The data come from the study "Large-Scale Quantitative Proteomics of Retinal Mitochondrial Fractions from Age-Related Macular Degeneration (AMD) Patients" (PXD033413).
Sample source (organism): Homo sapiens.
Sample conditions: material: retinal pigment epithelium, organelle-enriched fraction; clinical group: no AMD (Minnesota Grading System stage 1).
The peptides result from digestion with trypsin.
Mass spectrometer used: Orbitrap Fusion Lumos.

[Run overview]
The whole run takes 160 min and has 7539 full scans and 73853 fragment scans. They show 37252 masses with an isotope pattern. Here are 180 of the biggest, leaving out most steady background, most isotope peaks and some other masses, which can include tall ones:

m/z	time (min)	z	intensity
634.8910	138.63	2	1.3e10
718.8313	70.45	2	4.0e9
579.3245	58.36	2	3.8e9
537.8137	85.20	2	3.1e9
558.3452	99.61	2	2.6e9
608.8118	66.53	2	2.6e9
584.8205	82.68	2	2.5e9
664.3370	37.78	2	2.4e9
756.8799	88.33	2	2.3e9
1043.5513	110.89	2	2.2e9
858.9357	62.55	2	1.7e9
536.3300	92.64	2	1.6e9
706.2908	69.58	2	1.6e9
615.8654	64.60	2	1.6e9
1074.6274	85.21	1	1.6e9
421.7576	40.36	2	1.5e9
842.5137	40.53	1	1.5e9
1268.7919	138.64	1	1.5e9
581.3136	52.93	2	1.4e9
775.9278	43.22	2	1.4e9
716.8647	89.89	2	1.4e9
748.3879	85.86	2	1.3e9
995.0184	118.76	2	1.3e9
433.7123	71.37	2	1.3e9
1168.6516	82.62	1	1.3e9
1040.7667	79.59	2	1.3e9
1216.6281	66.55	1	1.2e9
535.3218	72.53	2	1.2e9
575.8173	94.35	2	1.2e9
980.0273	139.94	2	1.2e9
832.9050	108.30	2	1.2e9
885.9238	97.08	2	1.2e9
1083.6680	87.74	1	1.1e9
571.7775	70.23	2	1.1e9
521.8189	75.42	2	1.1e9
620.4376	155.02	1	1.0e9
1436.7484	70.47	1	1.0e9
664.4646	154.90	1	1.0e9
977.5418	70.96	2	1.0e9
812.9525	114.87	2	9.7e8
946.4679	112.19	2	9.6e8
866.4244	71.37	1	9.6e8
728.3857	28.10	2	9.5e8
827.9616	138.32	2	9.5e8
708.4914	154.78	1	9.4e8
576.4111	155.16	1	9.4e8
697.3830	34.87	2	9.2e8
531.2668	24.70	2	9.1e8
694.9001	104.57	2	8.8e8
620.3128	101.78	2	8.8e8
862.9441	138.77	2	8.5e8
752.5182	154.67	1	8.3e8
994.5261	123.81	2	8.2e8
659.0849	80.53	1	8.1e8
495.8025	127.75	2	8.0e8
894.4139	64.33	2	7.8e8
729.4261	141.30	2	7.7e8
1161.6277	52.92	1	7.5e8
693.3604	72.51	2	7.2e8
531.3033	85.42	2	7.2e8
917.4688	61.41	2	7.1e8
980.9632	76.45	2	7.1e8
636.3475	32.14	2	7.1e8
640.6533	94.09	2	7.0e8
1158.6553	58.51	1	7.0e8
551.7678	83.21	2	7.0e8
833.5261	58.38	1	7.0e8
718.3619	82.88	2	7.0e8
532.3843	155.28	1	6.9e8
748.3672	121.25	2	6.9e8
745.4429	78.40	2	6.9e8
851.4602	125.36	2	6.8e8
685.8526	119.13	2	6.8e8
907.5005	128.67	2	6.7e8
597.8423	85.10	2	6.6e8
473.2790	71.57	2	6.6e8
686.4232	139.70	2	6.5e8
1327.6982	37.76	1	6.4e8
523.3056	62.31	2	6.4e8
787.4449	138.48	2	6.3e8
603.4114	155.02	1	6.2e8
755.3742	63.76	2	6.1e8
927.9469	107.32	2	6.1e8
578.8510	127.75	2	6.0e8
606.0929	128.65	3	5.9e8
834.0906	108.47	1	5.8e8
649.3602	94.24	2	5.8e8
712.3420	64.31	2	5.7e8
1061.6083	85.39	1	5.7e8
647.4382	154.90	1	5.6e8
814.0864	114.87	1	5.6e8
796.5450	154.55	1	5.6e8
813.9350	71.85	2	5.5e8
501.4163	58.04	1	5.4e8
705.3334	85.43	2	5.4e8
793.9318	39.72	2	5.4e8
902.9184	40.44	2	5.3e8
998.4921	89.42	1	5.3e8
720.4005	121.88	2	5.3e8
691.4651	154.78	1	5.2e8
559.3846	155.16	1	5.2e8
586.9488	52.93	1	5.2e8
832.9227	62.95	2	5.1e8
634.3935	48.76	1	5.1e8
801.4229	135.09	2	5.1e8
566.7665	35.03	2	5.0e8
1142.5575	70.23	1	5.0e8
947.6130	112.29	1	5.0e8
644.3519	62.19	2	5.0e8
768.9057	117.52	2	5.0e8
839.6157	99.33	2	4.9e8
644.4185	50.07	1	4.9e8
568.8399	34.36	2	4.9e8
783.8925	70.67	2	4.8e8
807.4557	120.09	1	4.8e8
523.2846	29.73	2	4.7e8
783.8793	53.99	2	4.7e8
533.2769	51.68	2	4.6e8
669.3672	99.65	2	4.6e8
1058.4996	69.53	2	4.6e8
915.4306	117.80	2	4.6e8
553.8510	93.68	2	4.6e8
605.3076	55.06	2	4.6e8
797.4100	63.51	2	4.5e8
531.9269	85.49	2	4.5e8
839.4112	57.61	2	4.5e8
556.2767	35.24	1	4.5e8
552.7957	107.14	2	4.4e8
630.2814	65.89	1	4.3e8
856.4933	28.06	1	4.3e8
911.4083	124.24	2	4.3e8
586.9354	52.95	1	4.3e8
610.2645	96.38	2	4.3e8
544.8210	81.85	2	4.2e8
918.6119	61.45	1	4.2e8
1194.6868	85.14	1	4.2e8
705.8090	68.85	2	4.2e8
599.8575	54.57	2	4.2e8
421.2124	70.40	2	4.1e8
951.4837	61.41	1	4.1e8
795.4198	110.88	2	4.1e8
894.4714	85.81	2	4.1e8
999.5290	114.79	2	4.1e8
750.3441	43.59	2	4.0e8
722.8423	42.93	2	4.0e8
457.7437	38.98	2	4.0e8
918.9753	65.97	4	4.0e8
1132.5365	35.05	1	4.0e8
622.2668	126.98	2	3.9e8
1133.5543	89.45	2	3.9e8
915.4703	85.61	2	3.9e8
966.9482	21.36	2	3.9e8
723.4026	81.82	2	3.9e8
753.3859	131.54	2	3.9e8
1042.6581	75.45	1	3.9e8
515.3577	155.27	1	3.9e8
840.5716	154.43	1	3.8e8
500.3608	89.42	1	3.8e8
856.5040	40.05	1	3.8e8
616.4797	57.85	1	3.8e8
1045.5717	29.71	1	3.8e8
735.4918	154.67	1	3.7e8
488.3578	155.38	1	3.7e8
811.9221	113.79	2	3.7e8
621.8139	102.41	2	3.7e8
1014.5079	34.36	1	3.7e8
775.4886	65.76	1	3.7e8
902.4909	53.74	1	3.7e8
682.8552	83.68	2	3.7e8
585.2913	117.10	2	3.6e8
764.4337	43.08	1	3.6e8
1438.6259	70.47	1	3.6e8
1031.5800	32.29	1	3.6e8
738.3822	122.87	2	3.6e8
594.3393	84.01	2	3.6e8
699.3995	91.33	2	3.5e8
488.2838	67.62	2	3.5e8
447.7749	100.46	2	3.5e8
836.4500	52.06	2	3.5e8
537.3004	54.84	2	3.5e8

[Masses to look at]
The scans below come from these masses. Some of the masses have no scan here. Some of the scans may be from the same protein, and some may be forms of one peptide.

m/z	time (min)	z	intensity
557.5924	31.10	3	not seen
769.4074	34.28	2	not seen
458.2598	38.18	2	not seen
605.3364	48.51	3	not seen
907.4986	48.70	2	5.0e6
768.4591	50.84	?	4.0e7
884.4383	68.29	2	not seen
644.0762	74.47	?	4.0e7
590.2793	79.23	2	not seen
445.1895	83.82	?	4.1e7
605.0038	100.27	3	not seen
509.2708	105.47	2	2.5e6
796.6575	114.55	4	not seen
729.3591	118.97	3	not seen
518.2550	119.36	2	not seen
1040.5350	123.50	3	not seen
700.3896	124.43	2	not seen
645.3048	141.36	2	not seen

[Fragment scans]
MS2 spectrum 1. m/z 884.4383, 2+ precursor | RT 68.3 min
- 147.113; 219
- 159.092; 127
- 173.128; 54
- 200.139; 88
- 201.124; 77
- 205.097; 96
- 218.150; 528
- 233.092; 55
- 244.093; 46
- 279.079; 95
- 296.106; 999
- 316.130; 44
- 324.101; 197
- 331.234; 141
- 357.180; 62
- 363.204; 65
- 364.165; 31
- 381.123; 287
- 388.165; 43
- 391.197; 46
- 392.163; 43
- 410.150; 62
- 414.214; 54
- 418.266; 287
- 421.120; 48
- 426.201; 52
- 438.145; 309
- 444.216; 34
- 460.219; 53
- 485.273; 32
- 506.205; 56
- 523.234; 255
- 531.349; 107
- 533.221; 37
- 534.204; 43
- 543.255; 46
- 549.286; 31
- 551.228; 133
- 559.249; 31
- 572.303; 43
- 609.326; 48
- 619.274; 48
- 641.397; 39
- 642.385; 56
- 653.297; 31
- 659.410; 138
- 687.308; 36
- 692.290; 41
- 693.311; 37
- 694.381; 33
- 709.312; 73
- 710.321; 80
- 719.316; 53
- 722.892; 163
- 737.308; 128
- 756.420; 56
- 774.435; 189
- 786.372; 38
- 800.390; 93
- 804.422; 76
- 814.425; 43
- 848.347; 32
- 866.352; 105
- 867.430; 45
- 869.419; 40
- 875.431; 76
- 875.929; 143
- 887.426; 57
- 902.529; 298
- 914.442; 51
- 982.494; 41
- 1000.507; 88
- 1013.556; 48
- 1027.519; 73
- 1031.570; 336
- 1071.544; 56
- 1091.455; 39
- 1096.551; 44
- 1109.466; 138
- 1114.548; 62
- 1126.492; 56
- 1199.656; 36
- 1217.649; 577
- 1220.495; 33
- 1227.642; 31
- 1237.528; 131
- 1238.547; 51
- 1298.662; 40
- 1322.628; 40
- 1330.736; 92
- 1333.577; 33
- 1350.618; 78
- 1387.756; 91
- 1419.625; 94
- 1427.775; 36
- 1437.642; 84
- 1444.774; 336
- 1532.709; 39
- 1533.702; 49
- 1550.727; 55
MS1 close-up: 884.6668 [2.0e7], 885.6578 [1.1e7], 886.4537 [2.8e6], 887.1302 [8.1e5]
Proposed peptides:
1) C(cam)YGGLWEKDQLSIAK - almost certain, 99%
From: Inositol polyphosphate 5-phosphatase K (INPP5K, Q9BT40)
Assignments:
a2: 296.106
y10: 1217.649
y2: 218.150
y13: 1444.774
y9: 1031.570
b4: 438.145
y8: 902.529
y4: 418.266
b3: 381.123
a5: 523.234
y1: 147.113
b2: 324.101
y7: 774.435
y13^2+: 722.892
precursor-NH3^2+: 875.929
y3: 331.234
y6: 659.410
b9: 1109.466
b5: 551.228
b10: 1237.528
b6: 737.308
immonium W: 159.092
y5: 531.349
b7: 866.352
b12-H2O: 1419.625
y11: 1330.736
y12: 1387.756
y2-H2O: 200.139
b12: 1437.642
b12-H2O^2+: 710.321
b11: 1350.618
y2-NH3: 201.124
y14^2+: 804.422
precursor-H2O^2+: 875.431
a6: 709.312
a4: 410.150
y6-NH3: 642.385
y7-H2O: 756.420
b13: 1550.727
int. GGLW: 414.214
b13-NH3: 1533.702
y10^2+: 609.326
b10^2+: 619.274
y9-H2O: 1013.556
int. YGGL: 391.197
int. DQ: 244.093
int. WE: 316.130
b9-H2O: 1091.455
y6-H2O: 641.397
b13-H2O: 1532.709
b5-H2O: 533.221
b10-NH3: 1220.495
b11-NH3: 1333.577
y12^2+: 694.381
b7-H2O: 848.347
int. KDQL: 485.273
int. WEKD: 559.249

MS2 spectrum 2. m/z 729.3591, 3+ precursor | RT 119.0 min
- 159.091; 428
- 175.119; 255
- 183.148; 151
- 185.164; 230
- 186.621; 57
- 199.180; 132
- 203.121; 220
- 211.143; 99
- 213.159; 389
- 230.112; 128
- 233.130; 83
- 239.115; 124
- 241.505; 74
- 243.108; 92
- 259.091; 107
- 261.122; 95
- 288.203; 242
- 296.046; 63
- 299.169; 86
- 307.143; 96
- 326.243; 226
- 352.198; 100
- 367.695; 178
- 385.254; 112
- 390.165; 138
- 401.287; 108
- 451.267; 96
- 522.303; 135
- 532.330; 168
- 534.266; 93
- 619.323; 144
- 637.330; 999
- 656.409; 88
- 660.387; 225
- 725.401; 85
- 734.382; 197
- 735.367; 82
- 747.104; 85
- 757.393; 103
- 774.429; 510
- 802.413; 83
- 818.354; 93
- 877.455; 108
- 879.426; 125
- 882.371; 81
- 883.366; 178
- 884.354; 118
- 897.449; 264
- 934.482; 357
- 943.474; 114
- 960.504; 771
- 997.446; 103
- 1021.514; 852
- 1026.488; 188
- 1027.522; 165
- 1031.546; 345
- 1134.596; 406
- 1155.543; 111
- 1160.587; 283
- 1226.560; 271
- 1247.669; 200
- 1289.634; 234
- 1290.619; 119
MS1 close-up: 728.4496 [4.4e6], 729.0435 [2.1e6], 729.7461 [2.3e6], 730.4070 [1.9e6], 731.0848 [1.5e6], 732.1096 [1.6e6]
Proposed peptides:
1) HTLVADPYEEAWNQMLLR - almost certain, 99%
From: Sodium/hydrogen exchanger 1 (SLC9A1, P19634)
Assignments:
b6: 637.330
y7: 960.504
y6: 774.429
immonium W: 159.091
int. LV: 213.159
y8: 1031.546
y9: 1160.587
b11: 1226.560
b8: 897.449
y1: 175.119
y2: 288.203
y10: 1289.634
int. LV-CO: 185.164
y5: 660.387
b7: 734.382
b9: 1026.488
b7^2+: 367.695
y4: 532.330
b6-H2O: 619.323
int. PYE: 390.165
b5: 522.303
b2: 239.115
y7-NH3: 943.474
y3: 401.287
int. EE: 259.091
b3: 352.198
b4: 451.267
int. PY: 261.122
int. NQ: 243.108
int. PY-CO: 233.130

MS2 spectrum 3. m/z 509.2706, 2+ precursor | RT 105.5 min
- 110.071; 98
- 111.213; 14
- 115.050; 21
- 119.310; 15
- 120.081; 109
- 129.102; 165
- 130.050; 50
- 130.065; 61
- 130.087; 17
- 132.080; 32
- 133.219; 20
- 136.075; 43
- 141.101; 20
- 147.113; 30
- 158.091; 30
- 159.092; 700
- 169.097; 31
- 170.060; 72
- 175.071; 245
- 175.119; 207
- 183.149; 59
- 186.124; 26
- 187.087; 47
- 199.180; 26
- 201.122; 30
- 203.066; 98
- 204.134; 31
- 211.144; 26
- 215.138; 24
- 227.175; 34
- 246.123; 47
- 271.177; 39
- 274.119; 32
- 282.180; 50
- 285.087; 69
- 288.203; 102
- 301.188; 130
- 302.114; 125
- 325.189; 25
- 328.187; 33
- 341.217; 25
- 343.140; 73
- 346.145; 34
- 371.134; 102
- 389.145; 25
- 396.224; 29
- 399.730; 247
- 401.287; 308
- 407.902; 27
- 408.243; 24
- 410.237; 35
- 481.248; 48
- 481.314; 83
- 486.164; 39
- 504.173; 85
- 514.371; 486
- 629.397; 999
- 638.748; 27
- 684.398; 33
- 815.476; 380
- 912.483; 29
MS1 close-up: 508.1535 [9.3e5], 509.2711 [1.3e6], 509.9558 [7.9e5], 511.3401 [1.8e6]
Proposed peptides:
1) DSWDILIR - almost certain, 99%
From: Protein O-mannosyl-transferase 1 (POMT1, Q9Y6A1)
Assignments:
y5: 629.397
immonium W: 159.092
y4: 514.371
y6: 815.476
y3: 401.287
y6-NH3^2+: 399.730
a2: 175.071
y1: 175.119
int. WD: 302.114
y2: 288.203
b3-H2O: 371.134
b2: 203.066
b4: 504.173
int. SW-CO: 246.123
b4-H2O: 486.164
y2-NH3: 271.177
int. IL: 227.175
int. SW: 274.119
y1-NH3: 158.091
int. IL-CO: 199.180
b3: 389.145
y6^2+: 408.243

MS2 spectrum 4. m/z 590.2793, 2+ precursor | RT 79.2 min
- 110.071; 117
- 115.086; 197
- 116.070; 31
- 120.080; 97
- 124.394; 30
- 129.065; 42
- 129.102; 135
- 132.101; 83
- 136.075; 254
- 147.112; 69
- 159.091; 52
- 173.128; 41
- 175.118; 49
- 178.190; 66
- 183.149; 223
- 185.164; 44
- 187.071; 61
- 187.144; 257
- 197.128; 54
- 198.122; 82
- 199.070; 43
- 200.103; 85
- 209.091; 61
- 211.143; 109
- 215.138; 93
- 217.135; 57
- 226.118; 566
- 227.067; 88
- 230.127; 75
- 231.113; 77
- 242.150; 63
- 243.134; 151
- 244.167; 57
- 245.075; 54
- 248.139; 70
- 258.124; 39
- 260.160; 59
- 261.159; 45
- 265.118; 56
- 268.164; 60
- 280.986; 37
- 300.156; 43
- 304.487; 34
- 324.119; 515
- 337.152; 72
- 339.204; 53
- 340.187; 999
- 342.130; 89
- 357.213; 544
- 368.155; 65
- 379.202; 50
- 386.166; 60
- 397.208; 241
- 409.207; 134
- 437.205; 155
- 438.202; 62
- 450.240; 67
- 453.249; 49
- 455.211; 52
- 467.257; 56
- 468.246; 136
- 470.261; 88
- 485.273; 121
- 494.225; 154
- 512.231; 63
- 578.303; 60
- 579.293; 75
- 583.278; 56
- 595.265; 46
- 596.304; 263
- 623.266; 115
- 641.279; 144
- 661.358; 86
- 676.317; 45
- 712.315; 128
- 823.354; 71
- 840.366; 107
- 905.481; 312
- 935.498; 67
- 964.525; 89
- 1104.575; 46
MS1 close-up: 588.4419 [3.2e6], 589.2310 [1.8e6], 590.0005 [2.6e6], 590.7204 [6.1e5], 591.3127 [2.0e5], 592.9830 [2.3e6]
Proposed peptides:
1) EDPLGEAQ(-nh3)PQI - more likely than not, 75%
From: Inositol polyphosphate 5-phosphatase K (INPP5K, Q9BT40), if the peptide is right
Assignments:
y3-NH3: 340.187
y3: 357.213
b3-H2O: 324.119
int. PLGE: 397.208
b4-H2O: 437.205
b5-H2O: 494.225
y2-NH3: 243.134
b6: 641.279
y4: 468.246
b7: 712.315
b6-H2O: 623.266
b3: 342.130
b2-H2O: 227.067
y1: 132.101
int. Q(-nh3)PQ: 337.152
b8: 823.354
y9: 935.498
b5: 512.231
y2-H2O: 242.150
int. PLG: 268.164
y2: 260.160
b2: 245.075
y3-H2O: 339.204
b4: 455.211
int. LGE: 300.156

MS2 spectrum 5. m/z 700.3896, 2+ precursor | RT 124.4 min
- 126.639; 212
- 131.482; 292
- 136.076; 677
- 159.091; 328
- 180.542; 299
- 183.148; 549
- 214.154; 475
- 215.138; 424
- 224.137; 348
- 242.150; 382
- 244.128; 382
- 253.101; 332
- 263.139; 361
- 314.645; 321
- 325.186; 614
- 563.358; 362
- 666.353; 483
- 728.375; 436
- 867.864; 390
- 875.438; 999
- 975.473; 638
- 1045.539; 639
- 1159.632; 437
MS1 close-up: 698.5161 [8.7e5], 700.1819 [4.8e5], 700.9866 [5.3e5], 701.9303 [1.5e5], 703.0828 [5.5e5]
Proposed peptides:
1) QLLAVFGGYYIR - highly likely, 90%
From: Transmembrane protein 268 (TMEM268, Q5VZI3)
Assignments:
y7: 875.438
immonium Y: 136.076
y9: 1045.539
a2: 214.154
y6: 728.375
b2: 242.150
b2-H2O: 224.137

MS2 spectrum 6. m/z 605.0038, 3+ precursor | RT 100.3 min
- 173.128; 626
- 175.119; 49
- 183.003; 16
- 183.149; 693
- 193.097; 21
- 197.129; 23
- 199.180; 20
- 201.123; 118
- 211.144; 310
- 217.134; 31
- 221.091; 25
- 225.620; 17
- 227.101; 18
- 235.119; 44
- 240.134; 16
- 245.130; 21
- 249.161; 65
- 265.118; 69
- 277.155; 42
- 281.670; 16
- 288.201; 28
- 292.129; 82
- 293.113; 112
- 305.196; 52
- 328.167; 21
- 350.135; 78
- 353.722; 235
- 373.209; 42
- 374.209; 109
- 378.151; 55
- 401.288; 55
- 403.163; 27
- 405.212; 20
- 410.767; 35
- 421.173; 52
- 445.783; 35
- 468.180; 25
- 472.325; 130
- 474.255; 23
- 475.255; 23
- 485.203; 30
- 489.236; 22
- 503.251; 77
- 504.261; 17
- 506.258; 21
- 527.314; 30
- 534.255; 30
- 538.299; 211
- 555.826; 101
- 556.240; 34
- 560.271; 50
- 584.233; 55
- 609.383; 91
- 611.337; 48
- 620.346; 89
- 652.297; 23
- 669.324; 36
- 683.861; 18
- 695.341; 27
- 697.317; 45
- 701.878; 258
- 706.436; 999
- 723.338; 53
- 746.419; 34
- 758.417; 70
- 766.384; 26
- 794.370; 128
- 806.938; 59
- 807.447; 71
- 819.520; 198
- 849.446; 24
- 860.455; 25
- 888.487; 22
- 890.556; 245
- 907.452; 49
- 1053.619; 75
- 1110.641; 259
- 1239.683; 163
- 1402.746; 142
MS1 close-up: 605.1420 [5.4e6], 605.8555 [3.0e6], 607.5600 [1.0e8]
Proposed peptides:
1) TVPIYEGYALPHAILR - almost certain, 99%
From: Actin, cytoplasmic 1 (ACTB, P60709) (or a close relative)
Assignments:
y6: 706.436
int. PI-CO: 183.149
a2: 173.128
int. PI: 211.144
y10: 1110.641
y12^2+: 701.878
y8: 890.556
y6^2+: 353.722
y14^3+: 538.299
y7: 819.520
y11: 1239.683
y12: 1402.746
y4: 472.325
b2: 201.123
int. YE: 293.113
int. PIY: 374.209
y10^2+: 555.826
y5: 609.383
y11^2+: 620.346
int. GYA: 292.129
int. YEG: 350.135
int. PIYE: 503.251
y9: 1053.619
y13^2+: 758.417
int. YE-CO: 265.118
int. IY-CO: 249.161
y14^2+: 806.938
y3: 401.288
int. PIYEGY: 723.338
int. EGYA: 421.173
y5^2+: 305.196
int. PIYEG: 560.271
y1: 175.119
y11-H2O^2+: 611.337
int. PH: 235.119
int. IY: 277.155
y8^2+: 445.783
y9^2+: 527.314
y2: 288.201
int. GY: 221.091
int. VP: 197.129
int. GY-CO: 193.097
int. GYAL: 405.212

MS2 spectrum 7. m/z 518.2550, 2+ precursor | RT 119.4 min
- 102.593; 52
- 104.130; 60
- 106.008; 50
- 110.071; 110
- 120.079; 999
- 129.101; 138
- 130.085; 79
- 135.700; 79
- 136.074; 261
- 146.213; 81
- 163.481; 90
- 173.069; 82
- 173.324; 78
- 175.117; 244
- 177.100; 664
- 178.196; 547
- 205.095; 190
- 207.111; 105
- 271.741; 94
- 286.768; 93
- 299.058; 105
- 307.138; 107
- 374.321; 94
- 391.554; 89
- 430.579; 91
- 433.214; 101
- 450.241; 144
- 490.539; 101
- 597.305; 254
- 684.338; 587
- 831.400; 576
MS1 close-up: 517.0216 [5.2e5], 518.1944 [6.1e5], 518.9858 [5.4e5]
Proposed peptides:
1) GFFSFFQR - almost certain, 99%
From: Cordon-bleu protein-like 1 (COBLL1, Q53SF7)
Assignments:
immonium F: 120.079
a2: 177.100
y5: 684.338
y6: 831.400
y4: 597.305
y1: 175.117
b2: 205.095
y3: 450.241
y3-NH3: 433.214

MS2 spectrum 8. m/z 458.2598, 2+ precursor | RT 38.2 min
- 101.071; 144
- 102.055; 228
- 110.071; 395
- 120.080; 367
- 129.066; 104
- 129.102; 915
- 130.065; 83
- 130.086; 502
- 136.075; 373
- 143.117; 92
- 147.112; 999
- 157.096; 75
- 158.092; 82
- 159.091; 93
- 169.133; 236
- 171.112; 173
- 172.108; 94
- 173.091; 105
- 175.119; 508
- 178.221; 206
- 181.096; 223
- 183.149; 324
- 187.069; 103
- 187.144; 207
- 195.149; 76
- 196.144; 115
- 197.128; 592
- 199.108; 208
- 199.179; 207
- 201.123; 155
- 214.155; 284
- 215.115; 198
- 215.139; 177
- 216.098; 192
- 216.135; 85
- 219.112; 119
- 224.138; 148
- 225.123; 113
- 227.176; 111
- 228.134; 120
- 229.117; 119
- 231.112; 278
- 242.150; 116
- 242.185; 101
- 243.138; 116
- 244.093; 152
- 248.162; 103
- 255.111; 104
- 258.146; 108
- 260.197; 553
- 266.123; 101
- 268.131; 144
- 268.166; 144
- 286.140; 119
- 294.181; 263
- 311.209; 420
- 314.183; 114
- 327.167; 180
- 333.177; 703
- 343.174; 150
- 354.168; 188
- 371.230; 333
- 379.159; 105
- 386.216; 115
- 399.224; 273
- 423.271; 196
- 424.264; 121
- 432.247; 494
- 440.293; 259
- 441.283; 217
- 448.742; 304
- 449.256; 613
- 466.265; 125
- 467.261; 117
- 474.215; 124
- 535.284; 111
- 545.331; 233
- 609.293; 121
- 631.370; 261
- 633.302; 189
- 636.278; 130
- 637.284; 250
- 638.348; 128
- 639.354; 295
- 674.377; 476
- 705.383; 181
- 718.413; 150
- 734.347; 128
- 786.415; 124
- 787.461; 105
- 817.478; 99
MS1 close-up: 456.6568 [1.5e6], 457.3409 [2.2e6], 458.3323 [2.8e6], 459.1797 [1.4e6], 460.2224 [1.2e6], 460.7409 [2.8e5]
Proposed peptides:
1) QLEIVGEK - almost certain, 99%
From: Protein O-mannosyl-transferase 1 (POMT1, Q9Y6A1)
Assignments:
y1: 147.112
y1-H2O: 129.102
y3: 333.177
precursor-H2O^2+: 449.256
y1-NH3: 130.086
y4: 432.247
y6: 674.377
a2: 214.155
int. EIVG: 399.224
y5: 545.331
immonium E: 102.055
b3-NH3: 354.168
b2-H2O: 224.138
a1: 101.071
int. VGE-H2O: 268.131
b4-H2O: 466.265
int. VGE: 286.140
b2: 242.150
b2-NH3: 225.123
y2-H2O: 258.146
y7: 787.461

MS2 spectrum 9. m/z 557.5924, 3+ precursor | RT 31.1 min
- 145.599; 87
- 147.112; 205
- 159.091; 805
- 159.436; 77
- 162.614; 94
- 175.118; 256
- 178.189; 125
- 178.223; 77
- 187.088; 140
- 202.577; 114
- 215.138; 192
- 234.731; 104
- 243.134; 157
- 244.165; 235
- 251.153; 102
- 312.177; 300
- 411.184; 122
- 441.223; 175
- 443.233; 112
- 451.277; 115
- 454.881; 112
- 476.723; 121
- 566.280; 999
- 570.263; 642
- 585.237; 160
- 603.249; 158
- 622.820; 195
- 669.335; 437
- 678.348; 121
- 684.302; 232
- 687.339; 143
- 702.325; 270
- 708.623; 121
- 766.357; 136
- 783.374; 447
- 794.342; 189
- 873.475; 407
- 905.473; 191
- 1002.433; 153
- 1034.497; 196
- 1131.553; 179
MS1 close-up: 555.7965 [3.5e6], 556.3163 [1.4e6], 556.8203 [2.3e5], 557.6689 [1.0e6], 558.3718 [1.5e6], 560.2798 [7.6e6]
Proposed peptides:
1) GYHGSTVWNVEEHR - almost certain, 99%
From: Protein O-mannosyl-transferase 1 (POMT1, Q9Y6A1)
Assignments:
immonium W: 159.091
y4: 570.263
y6: 783.374
y5: 669.335
y2: 312.177
b7: 702.325
y1: 175.118
b7-H2O: 684.302
y3: 441.223
b6-H2O: 585.237
b6: 603.249
b9: 1002.433
y6-NH3: 766.357
y7-NH3^2+: 476.723

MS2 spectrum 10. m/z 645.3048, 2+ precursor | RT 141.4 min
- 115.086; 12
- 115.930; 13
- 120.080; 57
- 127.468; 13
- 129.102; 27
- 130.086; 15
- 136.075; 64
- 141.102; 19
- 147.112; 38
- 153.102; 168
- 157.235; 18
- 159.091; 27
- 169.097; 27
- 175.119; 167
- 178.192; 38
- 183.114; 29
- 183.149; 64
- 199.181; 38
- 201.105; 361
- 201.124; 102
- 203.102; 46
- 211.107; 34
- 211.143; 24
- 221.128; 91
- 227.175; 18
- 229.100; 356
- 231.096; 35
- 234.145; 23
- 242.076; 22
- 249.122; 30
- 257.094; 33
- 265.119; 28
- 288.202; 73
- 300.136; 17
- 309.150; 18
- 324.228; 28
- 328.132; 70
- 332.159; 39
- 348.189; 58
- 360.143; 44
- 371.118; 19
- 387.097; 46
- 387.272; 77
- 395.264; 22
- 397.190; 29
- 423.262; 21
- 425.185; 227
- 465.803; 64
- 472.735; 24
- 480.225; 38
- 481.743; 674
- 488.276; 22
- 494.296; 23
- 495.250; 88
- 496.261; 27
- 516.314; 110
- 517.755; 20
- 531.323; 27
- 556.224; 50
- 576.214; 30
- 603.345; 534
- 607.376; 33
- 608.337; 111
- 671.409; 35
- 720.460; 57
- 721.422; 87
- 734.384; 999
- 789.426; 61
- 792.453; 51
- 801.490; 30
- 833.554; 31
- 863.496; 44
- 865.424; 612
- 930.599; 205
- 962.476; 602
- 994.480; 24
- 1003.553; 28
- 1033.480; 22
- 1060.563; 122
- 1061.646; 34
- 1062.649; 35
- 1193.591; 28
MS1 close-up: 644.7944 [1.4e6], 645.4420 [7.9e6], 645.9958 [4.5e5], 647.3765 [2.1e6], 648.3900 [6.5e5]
Proposed peptides:
1) C(pyrocam)LAPMMSEVIR - more likely than not, 75%
From: Trifunctional enzyme subunit alpha, mitochondrial (HADHA, P40939), if the peptide is right
Assignments:
y6: 734.384
y8^2+: 481.743
y7: 865.424
y8: 962.476
y5: 603.345
a2: 229.100
b4: 425.185
y1: 175.119
y4: 516.314
y3: 387.272
y2: 288.202
b3: 328.132
b5: 556.224
int. PMM: 360.143
b2: 257.094
int. PMMSE: 576.214
a4: 397.190
int. AP: 169.097
y8-H2O^2+: 472.735
int. AP-CO: 141.102
a3: 300.136

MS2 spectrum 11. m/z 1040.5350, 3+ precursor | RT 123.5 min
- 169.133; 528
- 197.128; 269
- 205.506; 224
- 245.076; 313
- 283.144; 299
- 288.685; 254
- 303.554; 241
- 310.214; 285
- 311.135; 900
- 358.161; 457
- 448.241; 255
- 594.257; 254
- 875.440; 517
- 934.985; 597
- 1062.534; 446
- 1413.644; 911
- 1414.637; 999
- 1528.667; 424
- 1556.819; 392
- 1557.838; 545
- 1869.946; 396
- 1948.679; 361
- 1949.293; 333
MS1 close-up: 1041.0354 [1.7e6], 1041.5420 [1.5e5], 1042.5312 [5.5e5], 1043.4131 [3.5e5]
Proposed peptides:
1) EDLPVITIDPASPQSPESVDLVNEELKGK - about even, 60%
From: Sodium/hydrogen exchanger 1 (SLC9A1, P19634), if the peptide is right
Assignments:
y17^2+: 934.985
b3: 358.161
y20^2+: 1062.534
y14: 1556.819
b2: 245.076
int. LPV: 310.214

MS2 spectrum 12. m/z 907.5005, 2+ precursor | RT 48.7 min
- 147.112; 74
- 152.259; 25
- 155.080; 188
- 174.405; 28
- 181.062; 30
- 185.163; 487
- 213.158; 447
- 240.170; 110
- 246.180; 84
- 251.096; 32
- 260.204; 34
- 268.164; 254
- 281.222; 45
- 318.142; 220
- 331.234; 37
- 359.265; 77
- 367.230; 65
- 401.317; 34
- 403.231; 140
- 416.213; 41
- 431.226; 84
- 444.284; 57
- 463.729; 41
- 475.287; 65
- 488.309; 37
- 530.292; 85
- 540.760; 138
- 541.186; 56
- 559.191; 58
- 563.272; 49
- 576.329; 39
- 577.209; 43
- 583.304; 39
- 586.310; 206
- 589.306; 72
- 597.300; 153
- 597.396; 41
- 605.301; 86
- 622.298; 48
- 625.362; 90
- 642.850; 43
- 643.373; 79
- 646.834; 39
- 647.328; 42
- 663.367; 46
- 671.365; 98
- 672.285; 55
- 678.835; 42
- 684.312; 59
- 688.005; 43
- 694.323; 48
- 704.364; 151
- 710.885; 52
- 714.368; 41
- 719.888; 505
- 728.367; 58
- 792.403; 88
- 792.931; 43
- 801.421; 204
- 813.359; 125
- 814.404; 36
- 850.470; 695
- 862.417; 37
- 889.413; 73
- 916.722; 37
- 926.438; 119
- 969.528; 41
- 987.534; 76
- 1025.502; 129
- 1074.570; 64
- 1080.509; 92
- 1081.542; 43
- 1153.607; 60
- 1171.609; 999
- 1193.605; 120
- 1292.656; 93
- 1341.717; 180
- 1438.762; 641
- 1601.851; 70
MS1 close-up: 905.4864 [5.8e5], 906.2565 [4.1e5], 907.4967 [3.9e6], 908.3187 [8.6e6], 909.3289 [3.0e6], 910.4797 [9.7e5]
Proposed peptides:
1) VIYPGLPSHPQHELVK - almost certain, 99%
From: Cystathionine gamma-lyase (CTH, P32929)
Assignments:
y10: 1171.609
y7: 850.470
y13: 1438.762
y13^2+: 719.888
a2: 185.163
b2: 213.158
int. PGL: 268.164
int. YPG: 318.142
y10^2+: 586.310
y14^2+: 801.421
int. PG: 155.080
y12: 1341.717
int. PQHELV: 704.364
y12^2+: 671.365
y5: 625.362
y14-H2O^2+: 792.403
int. PQHEL: 605.301
b5: 530.292
y2: 246.180
int. IYPG: 431.226
b6: 643.373
y3: 359.265
y8: 987.534
y1: 147.112
int. PGLPSH: 589.306
y14: 1601.851
y9: 1074.570
y10-H2O: 1153.607
int. PSHPQH: 684.312
b13^2+: 728.367
y13-H2O^2+: 710.885
y11^2+: 642.850
y8-H2O: 969.528
y4: 488.309

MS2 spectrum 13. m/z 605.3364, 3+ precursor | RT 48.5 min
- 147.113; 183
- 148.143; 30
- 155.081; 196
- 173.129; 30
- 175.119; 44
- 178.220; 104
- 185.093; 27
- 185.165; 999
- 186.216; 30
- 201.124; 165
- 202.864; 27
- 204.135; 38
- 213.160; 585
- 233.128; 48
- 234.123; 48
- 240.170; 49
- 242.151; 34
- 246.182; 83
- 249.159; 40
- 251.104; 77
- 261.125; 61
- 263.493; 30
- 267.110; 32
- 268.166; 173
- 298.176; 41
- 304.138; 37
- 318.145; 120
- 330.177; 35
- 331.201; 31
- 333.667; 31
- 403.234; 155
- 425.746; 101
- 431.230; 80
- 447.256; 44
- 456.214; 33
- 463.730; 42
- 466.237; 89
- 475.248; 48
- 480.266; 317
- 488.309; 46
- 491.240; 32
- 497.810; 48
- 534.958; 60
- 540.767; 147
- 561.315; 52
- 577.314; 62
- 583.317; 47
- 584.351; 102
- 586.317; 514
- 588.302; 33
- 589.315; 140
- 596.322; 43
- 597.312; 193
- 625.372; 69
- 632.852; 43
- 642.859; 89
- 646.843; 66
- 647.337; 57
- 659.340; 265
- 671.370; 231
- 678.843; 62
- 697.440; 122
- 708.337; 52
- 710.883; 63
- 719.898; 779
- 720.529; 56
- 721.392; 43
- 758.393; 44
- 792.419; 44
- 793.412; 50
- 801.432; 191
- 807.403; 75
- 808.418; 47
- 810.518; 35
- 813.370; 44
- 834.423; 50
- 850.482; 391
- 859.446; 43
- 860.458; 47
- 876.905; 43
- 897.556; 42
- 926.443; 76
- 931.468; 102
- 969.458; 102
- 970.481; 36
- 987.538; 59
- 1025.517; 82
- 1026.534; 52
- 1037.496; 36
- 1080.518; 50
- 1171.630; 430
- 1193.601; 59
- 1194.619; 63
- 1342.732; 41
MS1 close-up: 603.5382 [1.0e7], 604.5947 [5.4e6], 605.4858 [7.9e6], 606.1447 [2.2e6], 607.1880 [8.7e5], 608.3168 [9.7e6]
Same neutral mass as scan 12, at another charge and at about the same time. Shared peaks include that scan's y7, y8, y10, y10^2+, y11^2+, y12^2+, y13^2+ and y14^2+.
Proposed peptides:
1) VIYPGLPSHPQHELVK - almost certain, 99%
From: Cystathionine gamma-lyase (CTH, P32929)
Assignments:
a2: 185.165
y13^2+: 719.898
b2: 213.160
y10^2+: 586.317
y10: 1171.630
y7: 850.482
y13^3+: 480.266
y12^2+: 671.370
int. PG: 155.081
y14^2+: 801.432
y1: 147.113
int. PGL: 268.166
int. PGLPSH: 589.315
int. YPG: 318.145
y7^2+: 425.746
y11^2+: 642.859
y2: 246.182
int. IYPG: 431.230
y5: 625.372
y13-H2O^2+: 710.883
y10-H2O^2+: 577.314
int. YP: 261.125
y8: 987.538
int. YP-CO: 233.128
y4: 488.309
y14-H2O^2+: 792.419
int. LPS: 298.176
int. HE: 267.110
int. PS: 185.093

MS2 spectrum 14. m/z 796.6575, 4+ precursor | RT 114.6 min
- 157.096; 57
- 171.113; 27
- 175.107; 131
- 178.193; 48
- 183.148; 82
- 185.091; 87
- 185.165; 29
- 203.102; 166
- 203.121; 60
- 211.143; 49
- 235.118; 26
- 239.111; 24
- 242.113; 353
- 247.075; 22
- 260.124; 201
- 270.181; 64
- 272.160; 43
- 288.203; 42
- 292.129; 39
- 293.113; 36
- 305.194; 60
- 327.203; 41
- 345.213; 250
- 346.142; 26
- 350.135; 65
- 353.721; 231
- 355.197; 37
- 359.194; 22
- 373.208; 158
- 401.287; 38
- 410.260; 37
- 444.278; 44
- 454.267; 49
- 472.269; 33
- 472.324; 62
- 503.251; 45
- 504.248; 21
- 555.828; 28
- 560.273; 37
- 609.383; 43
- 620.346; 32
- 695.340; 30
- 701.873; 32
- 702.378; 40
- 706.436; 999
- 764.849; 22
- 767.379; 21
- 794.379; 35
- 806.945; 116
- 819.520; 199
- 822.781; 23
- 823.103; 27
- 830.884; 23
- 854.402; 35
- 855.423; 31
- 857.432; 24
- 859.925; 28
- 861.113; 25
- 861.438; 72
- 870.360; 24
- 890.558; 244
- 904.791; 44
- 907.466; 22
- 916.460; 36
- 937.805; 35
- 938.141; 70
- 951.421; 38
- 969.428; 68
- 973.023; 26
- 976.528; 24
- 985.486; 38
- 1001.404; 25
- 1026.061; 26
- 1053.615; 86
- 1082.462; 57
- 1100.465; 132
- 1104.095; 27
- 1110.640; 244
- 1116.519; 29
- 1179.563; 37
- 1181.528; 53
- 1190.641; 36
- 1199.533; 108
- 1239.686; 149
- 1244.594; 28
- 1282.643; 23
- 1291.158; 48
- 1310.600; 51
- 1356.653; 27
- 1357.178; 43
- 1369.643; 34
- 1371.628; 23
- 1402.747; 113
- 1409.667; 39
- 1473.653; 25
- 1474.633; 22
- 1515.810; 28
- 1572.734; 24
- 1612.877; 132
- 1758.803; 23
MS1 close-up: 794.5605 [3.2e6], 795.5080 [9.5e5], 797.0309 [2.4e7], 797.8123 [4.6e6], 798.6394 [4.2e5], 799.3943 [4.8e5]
Relative to scan 6, this peptide measures about 1370.61 Da heavier. The peaks in common include scan 6's y9, y10, y10^2+, y11, y11^2+, y12, y12^2+ and y14^2+.
Proposed peptides:
1) TTGIVMDSGDGVTHTVPIYEGYALPHAILR - almost certain, 99%
From: Actin, cytoplasmic 1 (ACTB, P60709) (or a close relative)
Assignments:
y6: 706.436
b3-H2O: 242.113
y6-NH3^2+: 345.213
y8: 890.558
y10: 1110.640
y6^2+: 353.721
b3: 260.124
y7: 819.520
b2: 203.102
b4: 373.208
y11: 1239.686
y14: 1612.877
a2: 175.107
y14^2+: 806.945
y12: 1402.747
b2-H2O: 185.091
y9: 1053.615
int. PI-CO: 183.148
y26^3+ M+1: 938.141
int. YEG: 350.135
int. GIV: 270.181
y4: 472.324
y5^2+: 305.194
int. GV: 157.096
int. PI: 211.143
b5-H2O: 454.267
y24^2+: 1291.158
int. PIYE: 503.251
y25^3+: 904.791
y5: 609.383
int. TGI: 272.160
y2: 288.203
y12^2+ M+1: 702.378
int. GYA: 292.129
y3: 401.287
int. PIYEG: 560.273
b4-H2O: 355.197
y7^2+: 410.260
int. YE: 293.113
y26^3+: 937.805
y12^2+: 701.873
y11^2+: 620.346
y10^2+: 555.828
int. GI: 171.113
y20^2+: 1104.095
b26^2+: 1356.653
int. VMD: 346.142
y18^2+: 1026.061
int. PH: 235.118
y24^3+: 861.113
b14: 1371.628
y24-NH3^2+: 1282.643
int. MD: 247.075

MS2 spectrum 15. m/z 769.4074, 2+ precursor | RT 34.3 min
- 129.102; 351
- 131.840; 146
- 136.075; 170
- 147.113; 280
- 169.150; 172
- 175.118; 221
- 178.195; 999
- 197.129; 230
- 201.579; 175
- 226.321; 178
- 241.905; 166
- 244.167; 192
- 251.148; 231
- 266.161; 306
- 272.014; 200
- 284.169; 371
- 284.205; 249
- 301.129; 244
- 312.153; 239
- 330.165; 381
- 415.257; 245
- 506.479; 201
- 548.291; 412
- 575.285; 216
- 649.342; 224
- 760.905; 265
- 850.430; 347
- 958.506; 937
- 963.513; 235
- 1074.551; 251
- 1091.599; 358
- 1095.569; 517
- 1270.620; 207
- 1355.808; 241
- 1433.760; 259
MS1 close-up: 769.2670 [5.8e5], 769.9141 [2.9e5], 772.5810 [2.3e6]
Proposed peptides:
1) LTDIHGNVLQYHK - almost certain, 99%
From: 3'(2'),5'-bisphosphate nucleotidase 1 (BPNT1, O95861)
Assignments:
y8: 958.506
y9: 1095.569
y9^2+: 548.291
b3: 330.165
y2: 284.169
b10: 1091.599
y1-H2O: 129.102
b8: 850.430
y2-H2O: 266.161
y1: 147.113
precursor-NH3^2+: 760.905
b10-NH3: 1074.551
int. YH: 301.129
b3-H2O: 312.153
b9: 963.513
int. IH: 251.148
b2-H2O: 197.129
y4: 575.285
immonium Y: 136.075

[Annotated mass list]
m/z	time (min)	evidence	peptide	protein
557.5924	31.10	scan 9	GYHGSTVWNVEEHR	POMT1
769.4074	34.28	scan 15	LTDIHGNVLQYHK	BPNT1
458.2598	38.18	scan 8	QLEIVGEK	POMT1
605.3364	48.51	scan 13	VIYPGLPSHPQHELVK	CTH
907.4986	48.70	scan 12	VIYPGLPSHPQHELVK	CTH
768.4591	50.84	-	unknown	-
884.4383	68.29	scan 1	C(cam)YGGLWEKDQLSIAK	INPP5K
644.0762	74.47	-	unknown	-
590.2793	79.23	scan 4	EDPLGEAQ(-nh3)PQI (uncertain)	INPP5K, if the peptide is right
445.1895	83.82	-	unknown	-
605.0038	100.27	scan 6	TVPIYEGYALPHAILR	ACTB (or a close relative)
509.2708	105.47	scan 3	DSWDILIR	POMT1
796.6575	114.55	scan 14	TTGIVMDSGDGVTHTVPIYEGYALPHAILR	ACTB (or a close relative)
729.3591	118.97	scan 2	HTLVADPYEEAWNQMLLR	SLC9A1
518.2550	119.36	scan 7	GFFSFFQR	COBLL1
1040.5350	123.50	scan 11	EDLPVITIDPASPQSPESVDLVNEELKGK (uncertain)	SLC9A1, if the peptide is right
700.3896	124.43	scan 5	QLLAVFGGYYIR	TMEM268
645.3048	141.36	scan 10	C(pyrocam)LAPMMSEVIR (uncertain)	HADHA, if the peptide is right

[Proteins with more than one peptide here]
- Scans 3, 8 and 9: 3 peptides of Protein O-mannosyl-transferase 1 (POMT1, Q9Y6A1). These scans cover residues 490-497, 501-514 and 738-745 of its 747 residues.
- Scans 6 and 14: 2 peptides of Actin, cytoplasmic 1 (ACTB, P60709). These scans cover residues 148-177 of its 375 residues. Each could also come from a close relative.